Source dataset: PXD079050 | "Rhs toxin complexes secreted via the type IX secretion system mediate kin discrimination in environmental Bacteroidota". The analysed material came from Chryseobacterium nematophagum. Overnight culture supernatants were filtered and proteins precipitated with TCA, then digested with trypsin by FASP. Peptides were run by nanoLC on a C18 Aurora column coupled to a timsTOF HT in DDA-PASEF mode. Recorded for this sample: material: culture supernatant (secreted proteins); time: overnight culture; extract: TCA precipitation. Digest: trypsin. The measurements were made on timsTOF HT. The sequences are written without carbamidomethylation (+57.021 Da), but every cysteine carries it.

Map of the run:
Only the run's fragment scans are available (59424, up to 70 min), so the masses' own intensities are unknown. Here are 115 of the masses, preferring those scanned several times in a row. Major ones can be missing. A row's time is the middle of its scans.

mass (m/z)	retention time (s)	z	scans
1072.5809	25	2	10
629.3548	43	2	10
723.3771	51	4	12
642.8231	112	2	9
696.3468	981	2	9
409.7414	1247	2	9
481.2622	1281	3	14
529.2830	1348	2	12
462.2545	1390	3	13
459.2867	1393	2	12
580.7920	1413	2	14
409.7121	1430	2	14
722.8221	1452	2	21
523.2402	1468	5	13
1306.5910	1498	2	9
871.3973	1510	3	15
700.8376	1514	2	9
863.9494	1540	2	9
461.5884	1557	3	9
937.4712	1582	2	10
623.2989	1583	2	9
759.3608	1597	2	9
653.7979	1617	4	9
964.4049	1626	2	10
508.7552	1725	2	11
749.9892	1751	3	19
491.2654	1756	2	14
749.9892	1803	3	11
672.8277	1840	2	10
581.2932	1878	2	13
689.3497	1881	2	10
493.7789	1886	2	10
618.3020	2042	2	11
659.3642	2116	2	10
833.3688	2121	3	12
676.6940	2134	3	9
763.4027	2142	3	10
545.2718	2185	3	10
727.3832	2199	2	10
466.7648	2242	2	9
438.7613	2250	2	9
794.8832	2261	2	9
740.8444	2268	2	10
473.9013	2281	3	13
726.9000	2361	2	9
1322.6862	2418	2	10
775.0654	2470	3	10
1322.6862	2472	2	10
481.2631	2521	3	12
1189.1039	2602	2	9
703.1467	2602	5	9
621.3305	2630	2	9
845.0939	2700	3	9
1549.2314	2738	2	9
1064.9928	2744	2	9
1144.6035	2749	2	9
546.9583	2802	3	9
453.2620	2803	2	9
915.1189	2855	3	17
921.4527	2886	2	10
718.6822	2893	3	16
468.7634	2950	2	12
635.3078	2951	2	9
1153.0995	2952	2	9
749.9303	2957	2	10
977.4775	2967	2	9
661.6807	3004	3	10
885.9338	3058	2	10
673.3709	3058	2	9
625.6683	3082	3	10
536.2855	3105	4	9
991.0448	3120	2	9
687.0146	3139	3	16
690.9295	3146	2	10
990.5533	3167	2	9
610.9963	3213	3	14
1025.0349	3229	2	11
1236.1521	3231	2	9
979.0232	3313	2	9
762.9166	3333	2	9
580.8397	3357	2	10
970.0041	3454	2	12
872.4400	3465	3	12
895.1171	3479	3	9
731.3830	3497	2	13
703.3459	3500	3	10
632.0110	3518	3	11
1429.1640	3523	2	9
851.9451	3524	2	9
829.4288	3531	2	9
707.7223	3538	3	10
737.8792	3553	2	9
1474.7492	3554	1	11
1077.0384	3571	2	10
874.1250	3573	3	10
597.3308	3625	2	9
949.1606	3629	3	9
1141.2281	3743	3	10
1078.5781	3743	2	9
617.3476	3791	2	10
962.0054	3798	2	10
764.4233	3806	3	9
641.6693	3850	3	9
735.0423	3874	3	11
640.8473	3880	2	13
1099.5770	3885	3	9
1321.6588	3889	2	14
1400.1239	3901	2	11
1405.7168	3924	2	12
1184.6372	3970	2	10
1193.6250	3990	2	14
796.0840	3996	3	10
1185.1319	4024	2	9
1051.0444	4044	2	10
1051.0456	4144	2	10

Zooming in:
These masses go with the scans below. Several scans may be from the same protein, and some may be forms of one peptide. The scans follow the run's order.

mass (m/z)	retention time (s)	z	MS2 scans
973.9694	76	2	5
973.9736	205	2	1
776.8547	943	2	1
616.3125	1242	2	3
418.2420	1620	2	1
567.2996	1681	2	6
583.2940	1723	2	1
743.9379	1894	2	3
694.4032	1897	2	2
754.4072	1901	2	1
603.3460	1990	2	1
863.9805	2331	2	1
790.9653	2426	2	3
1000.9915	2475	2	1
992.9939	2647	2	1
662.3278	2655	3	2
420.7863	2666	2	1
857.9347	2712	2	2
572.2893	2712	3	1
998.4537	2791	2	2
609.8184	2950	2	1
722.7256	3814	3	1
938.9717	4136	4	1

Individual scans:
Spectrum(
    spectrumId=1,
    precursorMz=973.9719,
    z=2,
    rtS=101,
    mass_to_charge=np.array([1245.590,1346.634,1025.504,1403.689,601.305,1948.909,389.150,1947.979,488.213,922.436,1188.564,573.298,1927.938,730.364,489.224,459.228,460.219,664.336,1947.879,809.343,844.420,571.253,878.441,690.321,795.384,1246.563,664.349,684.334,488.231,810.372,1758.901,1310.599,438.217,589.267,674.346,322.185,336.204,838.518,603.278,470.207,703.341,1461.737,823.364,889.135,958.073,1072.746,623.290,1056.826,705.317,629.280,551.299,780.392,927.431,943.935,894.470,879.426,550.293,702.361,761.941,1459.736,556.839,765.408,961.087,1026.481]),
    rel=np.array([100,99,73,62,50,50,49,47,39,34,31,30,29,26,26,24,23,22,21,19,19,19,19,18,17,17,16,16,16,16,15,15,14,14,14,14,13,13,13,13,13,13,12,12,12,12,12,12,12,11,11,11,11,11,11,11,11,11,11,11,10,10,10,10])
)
Match: GMAEVITGYFDVNIDFR
Reliability: 99%
Source protein: Cell division protein FtsZ (ftsZ, A0A3M7TC26)
Ions assigned:
y2+	322.185
y4+	550.293
y5+	664.336
y7+	878.441
y8+	1025.504
y9+	1188.564
y10+	1245.590
y10++	623.290
y11+	1346.634
y12+	1459.736
y12++	730.364
y14++	844.420
y15+	1758.901
b4+	389.150
b5+	488.213
b6+	601.305
b7+	702.361
b9+	922.436
b5-H2O+	470.207
b7-H2O+	684.334
a5+	460.219

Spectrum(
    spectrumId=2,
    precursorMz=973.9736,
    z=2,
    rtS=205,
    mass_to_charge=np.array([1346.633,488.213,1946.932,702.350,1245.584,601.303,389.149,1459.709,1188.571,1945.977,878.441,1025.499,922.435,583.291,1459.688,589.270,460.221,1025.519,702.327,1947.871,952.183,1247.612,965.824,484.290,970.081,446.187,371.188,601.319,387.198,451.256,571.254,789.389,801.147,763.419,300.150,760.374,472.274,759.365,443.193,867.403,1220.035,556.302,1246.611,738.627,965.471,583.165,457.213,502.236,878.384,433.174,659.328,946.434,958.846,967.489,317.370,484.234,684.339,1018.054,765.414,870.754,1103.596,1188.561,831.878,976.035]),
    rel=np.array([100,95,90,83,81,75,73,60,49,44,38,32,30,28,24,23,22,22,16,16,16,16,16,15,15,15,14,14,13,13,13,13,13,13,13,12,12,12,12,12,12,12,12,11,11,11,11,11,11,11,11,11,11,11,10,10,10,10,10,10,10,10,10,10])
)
Same precursor as scan 1, but 2 min later. The peaks in common include that scan's b7+, b9+, y7+, y8+, y9+, y10+, y11+ and y12+.
Match: GMAEVITGYFDVNIDFR
Reliability: 99%
Source protein: Cell division protein FtsZ (ftsZ, A0A3M7TC26)
Ions assigned:
y6+	763.419
y7+	878.441
y8+	1025.499
y9+	1188.571
y10+	1245.584
y11+	1346.633
y12+	1459.709
b4+	389.149
b5+	488.213
b6+	601.303
b7+	702.350
b8+	759.365
b9+	922.435
b6-H2O+	583.291
b7-H2O+	684.339
a5+	460.221
precursor-NH3++	965.471
precursor+	1946.932

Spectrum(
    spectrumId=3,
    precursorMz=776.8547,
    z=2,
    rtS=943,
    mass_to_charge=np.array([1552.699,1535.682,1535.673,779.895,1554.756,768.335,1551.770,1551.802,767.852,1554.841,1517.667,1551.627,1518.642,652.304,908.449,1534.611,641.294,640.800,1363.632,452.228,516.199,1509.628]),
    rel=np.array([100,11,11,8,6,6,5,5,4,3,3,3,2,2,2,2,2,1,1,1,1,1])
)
Match: NGTNEEKQAEYNR
Reliability: 90%
Source protein: DUF922 domain-containing protein (D1632_09950, A0A3M7LCZ0)
Ions assigned:
y3+	452.228
y5+	652.304
y7+	908.449
y10++	640.800
b5+	516.199
y11-H2O+	1363.632
precursor-H2O++	767.852
precursor-NH3++	768.335
precursor+	1552.699

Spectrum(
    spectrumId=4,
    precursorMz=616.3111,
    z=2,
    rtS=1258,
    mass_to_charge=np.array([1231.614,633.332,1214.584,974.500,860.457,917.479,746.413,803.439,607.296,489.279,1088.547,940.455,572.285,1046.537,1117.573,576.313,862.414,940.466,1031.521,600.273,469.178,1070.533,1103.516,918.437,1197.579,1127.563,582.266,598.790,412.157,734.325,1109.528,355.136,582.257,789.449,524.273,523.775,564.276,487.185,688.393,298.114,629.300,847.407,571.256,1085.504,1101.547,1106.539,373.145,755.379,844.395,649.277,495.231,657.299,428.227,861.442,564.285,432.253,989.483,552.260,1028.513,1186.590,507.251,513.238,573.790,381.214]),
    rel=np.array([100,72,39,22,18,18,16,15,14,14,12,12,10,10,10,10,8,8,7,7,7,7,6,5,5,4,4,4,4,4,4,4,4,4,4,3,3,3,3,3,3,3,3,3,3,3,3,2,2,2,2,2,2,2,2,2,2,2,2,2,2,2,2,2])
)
Match: none found

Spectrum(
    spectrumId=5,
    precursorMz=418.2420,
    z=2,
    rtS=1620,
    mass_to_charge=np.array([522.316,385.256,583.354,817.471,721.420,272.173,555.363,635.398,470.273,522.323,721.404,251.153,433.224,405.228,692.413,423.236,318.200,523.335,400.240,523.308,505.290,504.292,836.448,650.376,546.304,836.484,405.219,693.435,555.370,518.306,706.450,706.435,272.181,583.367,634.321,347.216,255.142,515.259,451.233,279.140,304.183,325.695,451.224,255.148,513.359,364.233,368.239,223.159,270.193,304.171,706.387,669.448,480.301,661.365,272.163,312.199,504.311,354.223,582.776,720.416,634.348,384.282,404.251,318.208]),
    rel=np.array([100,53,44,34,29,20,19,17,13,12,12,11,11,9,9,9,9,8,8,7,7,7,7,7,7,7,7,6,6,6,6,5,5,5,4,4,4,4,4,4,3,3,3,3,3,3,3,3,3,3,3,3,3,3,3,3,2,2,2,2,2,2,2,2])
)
Match: unassigned

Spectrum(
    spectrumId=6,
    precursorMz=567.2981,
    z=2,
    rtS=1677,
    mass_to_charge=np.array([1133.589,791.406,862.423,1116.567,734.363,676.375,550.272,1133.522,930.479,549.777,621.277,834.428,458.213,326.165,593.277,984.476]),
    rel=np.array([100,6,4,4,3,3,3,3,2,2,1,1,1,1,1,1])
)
Match: unassigned

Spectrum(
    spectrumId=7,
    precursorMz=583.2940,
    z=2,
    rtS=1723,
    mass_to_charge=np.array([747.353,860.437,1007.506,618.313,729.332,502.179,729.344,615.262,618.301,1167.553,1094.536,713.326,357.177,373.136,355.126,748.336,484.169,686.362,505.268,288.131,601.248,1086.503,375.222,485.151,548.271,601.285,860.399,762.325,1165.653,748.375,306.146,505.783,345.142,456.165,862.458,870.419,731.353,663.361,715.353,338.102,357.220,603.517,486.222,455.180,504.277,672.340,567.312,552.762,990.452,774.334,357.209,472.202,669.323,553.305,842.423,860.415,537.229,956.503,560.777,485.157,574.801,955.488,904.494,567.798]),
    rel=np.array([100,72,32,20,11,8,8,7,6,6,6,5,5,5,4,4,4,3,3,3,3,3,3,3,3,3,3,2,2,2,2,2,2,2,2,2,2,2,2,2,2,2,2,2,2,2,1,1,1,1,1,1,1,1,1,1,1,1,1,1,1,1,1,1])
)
Match: ASFIENEEVK
Reliability: 99%
Source protein: ABC transporter ATPase (D1632_01070, A0A3M7LET6)
Ions assigned:
y3+	375.222
y5+	618.313
y6+	747.353
y7+	860.437
y8+	1007.506
y9+	1094.536
b3+	306.146
b5+	548.271
y3-H2O+	357.209
y5-NH3+	601.285
y6-H2O+	729.344
y7-H2O+	842.423
b3-H2O+	288.131
b7-NH3+	774.334
ENE-H2O internal	355.126
IEN internal	357.177
ENE internal	373.136
NEEV internal	472.202
IENE internal	486.222
ENEE internal	502.179

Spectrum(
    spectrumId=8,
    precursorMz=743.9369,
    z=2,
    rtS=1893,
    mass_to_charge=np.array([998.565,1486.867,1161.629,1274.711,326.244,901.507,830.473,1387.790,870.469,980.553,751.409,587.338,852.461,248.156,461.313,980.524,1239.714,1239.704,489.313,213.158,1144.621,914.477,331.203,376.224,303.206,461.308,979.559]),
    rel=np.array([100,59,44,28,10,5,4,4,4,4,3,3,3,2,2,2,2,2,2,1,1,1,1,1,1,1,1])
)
Match: VIIYPASRPLETK
Reliability: 99%
Source protein: ABC transporter ATPase (D1632_01070, A0A3M7LET6)
Ions assigned:
y2+	248.156
y5+	587.338
y7+	830.473
y8+	901.507
y9+	998.565
y10+	1161.629
y11+	1274.711
y12+	1387.790
b2+	213.158
b3+	326.244
b4+	489.313
b11+	1239.714
y10-NH3+	1144.621
b9-H2O+	979.559
b9-NH3+	980.553
a4+	461.313
precursor+	1486.867

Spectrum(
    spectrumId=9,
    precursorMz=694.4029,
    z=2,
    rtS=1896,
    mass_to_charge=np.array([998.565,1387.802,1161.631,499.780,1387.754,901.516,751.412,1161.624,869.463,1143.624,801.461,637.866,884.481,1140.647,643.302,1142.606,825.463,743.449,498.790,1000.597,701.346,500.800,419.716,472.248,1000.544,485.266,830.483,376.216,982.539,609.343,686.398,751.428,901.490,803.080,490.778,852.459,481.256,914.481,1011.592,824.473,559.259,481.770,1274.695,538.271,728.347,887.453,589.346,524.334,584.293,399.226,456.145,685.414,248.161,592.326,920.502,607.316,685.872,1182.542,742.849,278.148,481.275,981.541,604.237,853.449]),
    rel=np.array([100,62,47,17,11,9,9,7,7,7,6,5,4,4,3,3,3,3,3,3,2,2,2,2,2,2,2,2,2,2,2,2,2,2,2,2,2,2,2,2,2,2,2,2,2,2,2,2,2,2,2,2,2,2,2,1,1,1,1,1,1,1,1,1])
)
Compared with scan 8, the neutral mass is about 99.07 Da lighter. The peaks in common include scan 8's y2+, y7+, y8+, y9+, y10+ and y11+. Shifted by that mass: that scan's b11+ to 1140.647 (b10+ here).
Match: IIYPASRPLETK
Reliability: 99%
Source protein: ABC transporter ATPase (D1632_01070, A0A3M7LET6)
Ions assigned:
y2+	248.161
y6+	743.449
y7+	830.483
y8+	901.516
y9+	998.565
y9++	499.780
y10+	1161.624
y11+	1274.695
y11++	637.866
b7+	801.461
b9+	1011.592
b10+	1140.647
y8-NH3+	884.481
y9-NH3+	981.541
y9-H2O++	490.778
y10-H2O+	1143.624
precursor+	1387.802

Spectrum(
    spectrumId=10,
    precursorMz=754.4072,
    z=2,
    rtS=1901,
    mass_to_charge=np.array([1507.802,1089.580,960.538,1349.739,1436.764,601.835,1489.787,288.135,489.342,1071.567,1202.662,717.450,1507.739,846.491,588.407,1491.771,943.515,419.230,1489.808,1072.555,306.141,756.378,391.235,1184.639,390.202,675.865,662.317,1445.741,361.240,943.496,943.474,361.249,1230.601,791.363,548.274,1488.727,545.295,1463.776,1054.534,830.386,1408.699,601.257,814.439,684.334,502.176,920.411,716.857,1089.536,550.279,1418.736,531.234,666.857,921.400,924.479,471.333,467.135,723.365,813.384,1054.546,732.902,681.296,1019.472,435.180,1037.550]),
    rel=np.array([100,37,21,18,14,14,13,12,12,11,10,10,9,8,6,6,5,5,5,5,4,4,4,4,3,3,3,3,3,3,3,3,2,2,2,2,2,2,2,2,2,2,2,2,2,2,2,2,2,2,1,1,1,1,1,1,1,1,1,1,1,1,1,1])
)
Relative to scan 7, the neutral mass is about 342.23 Da heavier. Recurring here: scan 7's b3+ and b5+. Moved by the same mass: that scan's y3+ to 717.450 (y6+ here), y5+ to 960.538 (y8+ here), y6+ to 1089.580 (y9+ here), y7+ to 1202.662 (y10+ here), y8+ to 1349.739 (y11+ here).
Match: ASFIENEEVKTLK
Reliability: 99%
Source protein: ABC transporter ATPase (D1632_01070, A0A3M7LET6)
Ions assigned:
y3+	361.249
y4+	489.342
y5+	588.407
y6+	717.450
y7+	846.491
y8+	960.538
y9+	1089.580
y9++	545.295
y10+	1202.662
y10++	601.835
y11+	1349.739
y12+	1436.764
b3+	306.141
b4+	419.230
b5+	548.274
b6+	662.317
b7+	791.363
b8+	920.411
b9+	1019.472
y4-H2O+	471.333
y8-NH3+	943.515
y9-H2O+	1071.567
y9-NH3+	1072.555
y10-H2O+	1184.639
y11-NH3++	666.857
b3-H2O+	288.135
b11-H2O+	1230.601
a4+	391.235
precursor+	1507.802
FIE internal	390.202
ENEE internal	502.176

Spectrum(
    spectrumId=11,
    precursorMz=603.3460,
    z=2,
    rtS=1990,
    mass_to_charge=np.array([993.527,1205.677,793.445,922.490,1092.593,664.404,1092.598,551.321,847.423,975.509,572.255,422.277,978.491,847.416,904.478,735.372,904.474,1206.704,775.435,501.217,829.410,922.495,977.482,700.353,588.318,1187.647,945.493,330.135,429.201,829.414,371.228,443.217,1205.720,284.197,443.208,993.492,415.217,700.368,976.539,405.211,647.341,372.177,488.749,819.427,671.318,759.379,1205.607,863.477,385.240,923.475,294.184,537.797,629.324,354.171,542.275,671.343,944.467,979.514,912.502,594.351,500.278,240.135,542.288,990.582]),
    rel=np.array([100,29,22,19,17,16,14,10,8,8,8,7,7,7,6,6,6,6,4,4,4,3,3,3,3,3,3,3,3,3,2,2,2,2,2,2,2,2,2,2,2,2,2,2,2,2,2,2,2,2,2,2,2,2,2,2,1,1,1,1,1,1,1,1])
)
Match: IVAEELEKFK
Reliability: 99%
Source protein: DUF922 domain-containing protein (D1632_09950, A0A3M7LCZ0)
Ions assigned:
y2+	294.184
y3+	422.277
y4+	551.321
y5+	664.404
y6+	793.445
y7+	922.490
y8+	993.527
y9+	1092.593
b3+	284.197
b5+	542.288
b8+	912.502
y6-H2O+	775.435
y7-H2O+	904.478
y8-H2O+	975.509
y8-NH3++	488.749
y9-H2O++	537.797
precursor+	1205.677
LEK internal	371.228
EEL internal	372.177
EKF internal	405.211
VAEE internal	429.201
AEEL internal	443.217
EELE internal	501.217

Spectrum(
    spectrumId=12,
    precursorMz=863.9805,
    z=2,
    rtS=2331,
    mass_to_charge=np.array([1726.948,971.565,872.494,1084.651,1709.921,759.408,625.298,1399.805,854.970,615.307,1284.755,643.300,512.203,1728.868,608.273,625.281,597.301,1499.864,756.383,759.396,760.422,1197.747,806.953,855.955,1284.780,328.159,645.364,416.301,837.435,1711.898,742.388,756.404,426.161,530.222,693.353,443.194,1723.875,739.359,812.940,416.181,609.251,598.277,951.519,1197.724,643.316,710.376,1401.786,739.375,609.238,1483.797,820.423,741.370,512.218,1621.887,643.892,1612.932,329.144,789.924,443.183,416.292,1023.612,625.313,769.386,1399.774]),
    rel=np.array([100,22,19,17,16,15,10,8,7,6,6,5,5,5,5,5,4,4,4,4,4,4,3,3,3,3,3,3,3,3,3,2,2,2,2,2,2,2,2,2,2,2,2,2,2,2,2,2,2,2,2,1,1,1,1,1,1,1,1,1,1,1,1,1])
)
Match: NNVDSLIVINNDKLR
Reliability: 99%
Source protein: Cell division protein FtsZ (ftsZ, A0A3M7TC26)
Ions assigned:
y3+	416.301
y5+	645.364
y6+	759.408
y7+	872.494
y8+	971.565
y9+	1084.651
y10+	1197.724
y11+	1284.755
y12+	1399.805
y14+	1612.932
y14++	806.953
b3+	328.159
b4+	443.194
b5+	530.222
b6+	643.300
b7+	756.383
y6-NH3+	742.388
b4-NH3+	426.161
b5-H2O+	512.203
b6-H2O+	625.298
b7-NH3+	739.359
b8-H2O+	837.435
b9-NH3+	951.519
a6+	615.307
precursor-H2O++	854.970
precursor+	1726.948
NVD internal	329.144

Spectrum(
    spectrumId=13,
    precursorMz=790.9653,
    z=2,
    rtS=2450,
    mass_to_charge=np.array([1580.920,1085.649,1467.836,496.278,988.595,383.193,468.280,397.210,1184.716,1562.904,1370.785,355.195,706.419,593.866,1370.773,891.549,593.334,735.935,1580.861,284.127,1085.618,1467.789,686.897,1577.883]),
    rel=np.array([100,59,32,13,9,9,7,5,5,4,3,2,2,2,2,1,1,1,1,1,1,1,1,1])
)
Match: none found

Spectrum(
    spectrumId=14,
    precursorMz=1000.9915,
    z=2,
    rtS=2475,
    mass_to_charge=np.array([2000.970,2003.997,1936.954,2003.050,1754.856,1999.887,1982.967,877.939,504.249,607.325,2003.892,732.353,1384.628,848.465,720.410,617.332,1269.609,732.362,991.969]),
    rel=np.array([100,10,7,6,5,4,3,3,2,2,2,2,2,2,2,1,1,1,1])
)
Match: VM(+15.99)KEIDEEYQLGLFDR
Reliability: 90%
Source protein: ABC transporter ATPase (D1632_01070, A0A3M7LET6)
Ions assigned:
y5+	607.325
y6+	720.410
y7+	848.465
y10+	1269.609
y11+	1384.628
y14+	1754.856
y14++	877.939
b4+	504.249
b5+	617.332
b6+	732.362
precursor-H2O++	991.969
precursor+	2000.970

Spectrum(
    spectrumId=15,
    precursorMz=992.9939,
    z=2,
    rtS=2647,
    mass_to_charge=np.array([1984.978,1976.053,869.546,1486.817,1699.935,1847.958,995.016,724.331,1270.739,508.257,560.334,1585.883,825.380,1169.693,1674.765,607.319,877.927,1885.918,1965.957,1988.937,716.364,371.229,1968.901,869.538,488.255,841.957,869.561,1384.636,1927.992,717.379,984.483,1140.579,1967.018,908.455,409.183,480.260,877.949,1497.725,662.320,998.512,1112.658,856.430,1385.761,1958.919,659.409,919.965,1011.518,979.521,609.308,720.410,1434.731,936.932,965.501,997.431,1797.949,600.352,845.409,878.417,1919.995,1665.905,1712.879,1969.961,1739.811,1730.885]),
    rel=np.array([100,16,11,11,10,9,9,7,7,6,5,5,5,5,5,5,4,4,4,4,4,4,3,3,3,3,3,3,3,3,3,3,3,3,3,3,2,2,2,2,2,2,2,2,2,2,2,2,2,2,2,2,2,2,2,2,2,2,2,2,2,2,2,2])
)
Against scan 14, this peptide measures about 16.00 Da lighter. The peaks in common include that scan's y5+, y6+, y11+ and y14++. Shifted by that mass: scan 14's b4+ to 488.255, b6+ to 716.364.
Match: VMKEIDEEYQLGLFDR
Reliability: 90%
Source protein: ABC transporter ATPase (D1632_01070, A0A3M7LET6)
Ions assigned:
y5+	607.319
y6+	720.410
y8+	1011.518
y9+	1140.579
y11+	1384.636
y12+	1497.725
y14++	877.927
y15+	1885.918
b4+	488.255
b6+	716.364
b7+	845.409
precursor-NH3++	984.483
precursor+	1984.978

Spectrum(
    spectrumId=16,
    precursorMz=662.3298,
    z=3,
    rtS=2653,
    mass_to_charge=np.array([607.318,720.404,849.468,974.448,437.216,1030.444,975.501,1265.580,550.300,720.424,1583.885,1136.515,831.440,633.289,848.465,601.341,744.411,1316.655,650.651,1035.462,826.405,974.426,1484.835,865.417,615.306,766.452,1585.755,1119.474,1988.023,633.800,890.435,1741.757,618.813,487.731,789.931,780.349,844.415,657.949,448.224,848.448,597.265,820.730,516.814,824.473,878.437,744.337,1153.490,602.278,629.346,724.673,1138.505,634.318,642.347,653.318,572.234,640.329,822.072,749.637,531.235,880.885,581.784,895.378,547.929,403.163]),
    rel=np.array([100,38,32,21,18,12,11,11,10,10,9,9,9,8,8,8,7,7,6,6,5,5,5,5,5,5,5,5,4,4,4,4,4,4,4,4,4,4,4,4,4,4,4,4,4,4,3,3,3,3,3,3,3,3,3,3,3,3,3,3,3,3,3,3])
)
Relative to scan 14, the neutral mass is about 16.00 Da lighter. Recurring here: scan 14's y5+, y6+ and y7+. Moved by the same mass: that scan's b5+ to 601.341.
Match: VMKEIDEEYQLGLFDR
Reliability: 90%
Source protein: ABC transporter ATPase (D1632_01070, A0A3M7LET6)
Ions assigned:
y3+	437.216
y4+	550.300
y5+	607.318
y6+	720.404
y7+	848.465
b5+	601.341
b8+	974.448
b8++	487.731
b10+	1265.580
b10++	633.289
y7-NH3+	831.440

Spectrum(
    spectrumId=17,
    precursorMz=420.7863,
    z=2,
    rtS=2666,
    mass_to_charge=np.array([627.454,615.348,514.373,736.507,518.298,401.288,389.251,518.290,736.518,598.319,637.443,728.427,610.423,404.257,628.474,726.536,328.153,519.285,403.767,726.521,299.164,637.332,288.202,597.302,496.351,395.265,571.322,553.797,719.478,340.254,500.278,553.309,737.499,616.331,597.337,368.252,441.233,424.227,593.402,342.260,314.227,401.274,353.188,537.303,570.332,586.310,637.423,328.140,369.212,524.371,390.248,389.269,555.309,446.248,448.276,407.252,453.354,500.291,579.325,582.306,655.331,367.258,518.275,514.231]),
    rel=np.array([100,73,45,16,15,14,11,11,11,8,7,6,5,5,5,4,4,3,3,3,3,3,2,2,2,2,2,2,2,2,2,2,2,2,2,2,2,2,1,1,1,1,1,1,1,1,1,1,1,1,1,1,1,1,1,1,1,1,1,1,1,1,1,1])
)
Match: NVLLLIR
Reliability: 99%
Source protein: Cell division protein FtsZ (ftsZ, A0A3M7TC26)
Ions assigned:
y2+	288.202
y3+	401.288
y4+	514.373
y5+	627.454
y5++	314.227
y6+	726.521
y5-NH3+	610.423

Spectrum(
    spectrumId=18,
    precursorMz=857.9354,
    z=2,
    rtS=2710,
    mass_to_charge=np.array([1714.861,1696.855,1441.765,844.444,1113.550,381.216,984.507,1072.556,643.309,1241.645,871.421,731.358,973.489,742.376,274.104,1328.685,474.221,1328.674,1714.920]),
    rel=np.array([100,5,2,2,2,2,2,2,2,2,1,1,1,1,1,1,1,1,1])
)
Match: SGELSKEIEVFDFSK
Reliability: 99%
Source protein: ABC transporter ATPase (D1632_01070, A0A3M7LET6)
Ions assigned:
y3+	381.216
y5+	643.309
y6+	742.376
y7+	871.421
y8+	984.507
y9+	1113.550
y10+	1241.645
y11+	1328.674
y12+	1441.765
b3+	274.104
b5+	474.221
b7+	731.358
b8+	844.444
b9+	973.489
b10+	1072.556
precursor+	1714.861

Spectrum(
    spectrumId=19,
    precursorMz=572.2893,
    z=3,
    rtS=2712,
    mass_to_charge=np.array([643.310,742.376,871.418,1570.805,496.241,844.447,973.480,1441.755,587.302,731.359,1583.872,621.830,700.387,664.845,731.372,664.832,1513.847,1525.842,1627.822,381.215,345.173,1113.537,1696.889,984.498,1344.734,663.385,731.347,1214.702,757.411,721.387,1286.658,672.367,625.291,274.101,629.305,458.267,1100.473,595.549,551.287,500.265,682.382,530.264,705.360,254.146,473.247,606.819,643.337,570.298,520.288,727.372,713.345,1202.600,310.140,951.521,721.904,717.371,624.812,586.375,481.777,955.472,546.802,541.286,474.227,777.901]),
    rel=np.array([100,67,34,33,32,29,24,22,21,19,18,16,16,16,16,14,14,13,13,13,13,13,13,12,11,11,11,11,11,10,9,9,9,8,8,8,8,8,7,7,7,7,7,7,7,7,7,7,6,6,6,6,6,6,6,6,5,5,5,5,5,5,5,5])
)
The same neutral mass as scan 18, at another charge and at about the same time. Recurring here: that scan's b9+, y3+, y5+, y6+, y7+, y8+, y9+ and y12+.
Match: SGELSKEIEVFDFSK
Reliability: 99%
Source protein: ABC transporter ATPase (D1632_01070, A0A3M7LET6)
Ions assigned:
y3+	381.215
y4+	496.241
y5+	643.310
y6+	742.376
y7+	871.418
y8+	984.498
y9+	1113.537
y11++	664.845
y12+	1441.755
y12++	721.387
y13+	1570.805
y14+	1627.822
b3+	274.101
b5+	474.227
b7+	731.359
b8+	844.447
b9+	973.480
y5-H2O+	625.291
b7-H2O+	713.345
b9-H2O+	955.472
b11-NH3+	1202.600

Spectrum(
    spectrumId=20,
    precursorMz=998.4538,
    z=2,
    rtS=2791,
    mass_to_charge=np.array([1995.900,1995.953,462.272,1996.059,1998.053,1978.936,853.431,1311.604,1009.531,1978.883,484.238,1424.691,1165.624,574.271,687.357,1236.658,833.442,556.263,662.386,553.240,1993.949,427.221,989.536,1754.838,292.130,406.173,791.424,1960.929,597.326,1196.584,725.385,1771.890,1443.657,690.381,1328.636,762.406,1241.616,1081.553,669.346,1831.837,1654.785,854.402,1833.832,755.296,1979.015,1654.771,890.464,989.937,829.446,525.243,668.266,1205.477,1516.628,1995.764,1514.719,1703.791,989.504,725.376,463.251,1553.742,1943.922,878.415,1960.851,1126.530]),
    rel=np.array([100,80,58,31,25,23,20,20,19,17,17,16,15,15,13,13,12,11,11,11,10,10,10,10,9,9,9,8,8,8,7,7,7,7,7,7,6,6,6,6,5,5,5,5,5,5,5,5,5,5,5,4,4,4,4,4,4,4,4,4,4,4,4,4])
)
Match: YQNFDSSSEFESIPAFK
Reliability: 99%
Source protein: Cell division protein FtsZ (ftsZ, A0A3M7TC26)
Ions assigned:
y4+	462.272
y6+	662.386
y7+	791.424
y11+	1241.616
y12+	1328.636
y13+	1443.657
b2+	292.130
b3+	406.173
b4+	553.240
b5+	668.266
b6+	755.296
b10+	1205.477
y12-NH3+	1311.604
b13-H2O+	1516.628
a4+	525.243
precursor-NH3++	989.937
precursor+	1995.900
ESIP internal	427.221

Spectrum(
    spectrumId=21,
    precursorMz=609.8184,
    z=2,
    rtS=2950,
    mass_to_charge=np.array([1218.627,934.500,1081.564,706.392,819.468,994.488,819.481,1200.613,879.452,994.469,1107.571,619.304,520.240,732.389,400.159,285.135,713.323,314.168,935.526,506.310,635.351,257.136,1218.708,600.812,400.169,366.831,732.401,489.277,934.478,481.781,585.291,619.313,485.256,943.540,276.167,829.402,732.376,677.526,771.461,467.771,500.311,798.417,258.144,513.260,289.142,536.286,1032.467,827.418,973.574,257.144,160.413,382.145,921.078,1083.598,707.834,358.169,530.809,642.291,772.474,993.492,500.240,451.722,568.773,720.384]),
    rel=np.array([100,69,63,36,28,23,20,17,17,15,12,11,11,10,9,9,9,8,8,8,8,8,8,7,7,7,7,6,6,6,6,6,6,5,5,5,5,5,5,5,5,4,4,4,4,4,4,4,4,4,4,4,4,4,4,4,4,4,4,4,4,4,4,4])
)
Match: HFDIAEIFAR
Reliability: 99%
Source protein: DUF922 domain-containing protein (D1632_09950, A0A3M7LCZ0)
Ions assigned:
y4+	506.310
y5+	635.351
y6+	706.392
y7+	819.468
y8+	934.500
y9+	1081.564
b2+	285.135
b3+	400.159
b6+	713.323
y4-NH3+	489.277
b3-H2O+	382.145
a2+	257.136
precursor-H2O++	600.812
precursor+	1218.627

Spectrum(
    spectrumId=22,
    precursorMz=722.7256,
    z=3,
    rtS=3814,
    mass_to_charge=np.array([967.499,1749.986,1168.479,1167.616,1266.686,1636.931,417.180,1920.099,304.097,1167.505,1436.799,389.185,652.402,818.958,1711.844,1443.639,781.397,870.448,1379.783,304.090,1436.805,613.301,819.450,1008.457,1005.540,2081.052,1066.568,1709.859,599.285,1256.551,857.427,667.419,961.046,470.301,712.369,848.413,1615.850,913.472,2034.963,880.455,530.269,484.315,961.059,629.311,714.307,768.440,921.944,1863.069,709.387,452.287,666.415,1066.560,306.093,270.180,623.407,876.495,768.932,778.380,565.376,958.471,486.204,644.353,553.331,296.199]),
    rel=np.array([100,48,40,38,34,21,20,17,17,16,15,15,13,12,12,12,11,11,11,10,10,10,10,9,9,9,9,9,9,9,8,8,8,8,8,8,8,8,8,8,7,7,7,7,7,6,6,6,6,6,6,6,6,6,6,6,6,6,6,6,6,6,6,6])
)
Match: DMGILTVGIVTVPFSFEGKR
Reliability: 99%
Source protein: Cell division protein FtsZ (ftsZ, A0A3M7TC26)
Ions assigned:
y7+	870.448
y8+	967.499
y9+	1066.568
y10+	1167.616
y11+	1266.686
y12+	1379.783
y13+	1436.799
y14++	768.440
y15+	1636.931
y15++	818.958
y16+	1749.986
y17+	1863.069
y18+	1920.099
b3+	304.097
b4+	417.180
b5+	530.269
b6-H2O+	613.301
b7-H2O+	712.369
a4+	389.185
VGI internal	270.180

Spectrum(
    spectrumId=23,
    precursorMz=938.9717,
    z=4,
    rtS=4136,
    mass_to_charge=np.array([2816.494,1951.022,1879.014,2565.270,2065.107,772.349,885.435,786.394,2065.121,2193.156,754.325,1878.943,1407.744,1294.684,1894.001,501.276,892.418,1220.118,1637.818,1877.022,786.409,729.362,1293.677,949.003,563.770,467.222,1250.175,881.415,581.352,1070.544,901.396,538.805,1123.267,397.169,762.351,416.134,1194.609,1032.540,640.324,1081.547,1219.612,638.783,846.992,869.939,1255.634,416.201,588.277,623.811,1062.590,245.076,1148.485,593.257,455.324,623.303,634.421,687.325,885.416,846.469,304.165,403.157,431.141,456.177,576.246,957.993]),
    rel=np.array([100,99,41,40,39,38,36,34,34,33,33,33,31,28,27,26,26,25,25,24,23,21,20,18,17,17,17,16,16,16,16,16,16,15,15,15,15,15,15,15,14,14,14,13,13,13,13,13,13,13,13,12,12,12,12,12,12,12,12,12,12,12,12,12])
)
Match: EAGNTADIIFGVGADEELGDSVSVLVIATGFSNDNKK
Reliability: 90%
Source protein: Cell division protein FtsZ (ftsZ, A0A3M7TC26)
Ions assigned:
y10+	1081.547
y11+	1194.609
y12+	1293.677
y16++	846.469
y18+	1894.001
y19+	1951.022
y20++	1032.540
y21+	2193.156
y25+	2565.270
y31+++	1070.544
b8+	772.349
b9+	885.435
y8-NH3+	892.418
b5-NH3+	456.177
b8-H2O+	754.325
FGV internal	304.165
y12+ M+1	1294.684

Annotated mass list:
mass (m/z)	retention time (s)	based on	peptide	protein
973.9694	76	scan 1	GMAEVITGYFDVNIDFR	ftsZ
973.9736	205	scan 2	GMAEVITGYFDVNIDFR	ftsZ
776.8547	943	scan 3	NGTNEEKQAEYNR	DUF922 domain-containing protein (A0A3M7LCZ0)
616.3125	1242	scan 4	no label	-
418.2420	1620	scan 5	no label	-
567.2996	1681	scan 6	no label	-
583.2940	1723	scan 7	ASFIENEEVK	ABC transporter ATPase (A0A3M7LET6)
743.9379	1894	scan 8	VIIYPASRPLETK	ABC transporter ATPase (A0A3M7LET6)
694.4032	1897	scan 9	IIYPASRPLETK	ABC transporter ATPase (A0A3M7LET6)
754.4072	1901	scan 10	ASFIENEEVKTLK	ABC transporter ATPase (A0A3M7LET6)
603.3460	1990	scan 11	IVAEELEKFK	DUF922 domain-containing protein (A0A3M7LCZ0)
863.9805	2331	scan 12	NNVDSLIVINNDKLR	ftsZ
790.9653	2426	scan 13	no label	-
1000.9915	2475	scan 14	VM(+15.99)KEIDEEYQLGLFDR	ABC transporter ATPase (A0A3M7LET6)
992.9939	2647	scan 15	VMKEIDEEYQLGLFDR	ABC transporter ATPase (A0A3M7LET6)
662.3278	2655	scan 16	VMKEIDEEYQLGLFDR	ABC transporter ATPase (A0A3M7LET6)
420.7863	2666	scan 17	NVLLLIR	ftsZ
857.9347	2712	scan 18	SGELSKEIEVFDFSK	ABC transporter ATPase (A0A3M7LET6)
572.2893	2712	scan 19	SGELSKEIEVFDFSK	ABC transporter ATPase (A0A3M7LET6)
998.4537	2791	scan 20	YQNFDSSSEFESIPAFK	ftsZ
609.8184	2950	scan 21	HFDIAEIFAR	DUF922 domain-containing protein (A0A3M7LCZ0)
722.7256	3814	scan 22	DMGILTVGIVTVPFSFEGKR	ftsZ
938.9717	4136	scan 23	EAGNTADIIFGVGADEELGDSVSVLVIATGFSNDNKK	ftsZ

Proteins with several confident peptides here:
- Scans 1, 2, 12, 17, 20, 22 and 23: 6 peptides of Cell division protein FtsZ (ftsZ, A0A3M7TC26). These scans cover residues 131-150, 164-178, 203-219, 267-273, 294-330 and 571-587 of its 627 residues.
- Scans 3, 11 and 21: 3 peptides of DUF922 domain-containing protein (D1632_09950, A0A3M7LCZ0). These scans cover residues 98-107 and 151-173 of its 178 residues.
- Scans 7, 8, 9, 10, 14, 15, 16, 18 and 19: 6 peptides of ABC transporter ATPase (D1632_01070, A0A3M7LET6). These scans cover residues 16-28, 85-100, 103-115 and 125-139 of its 162 residues.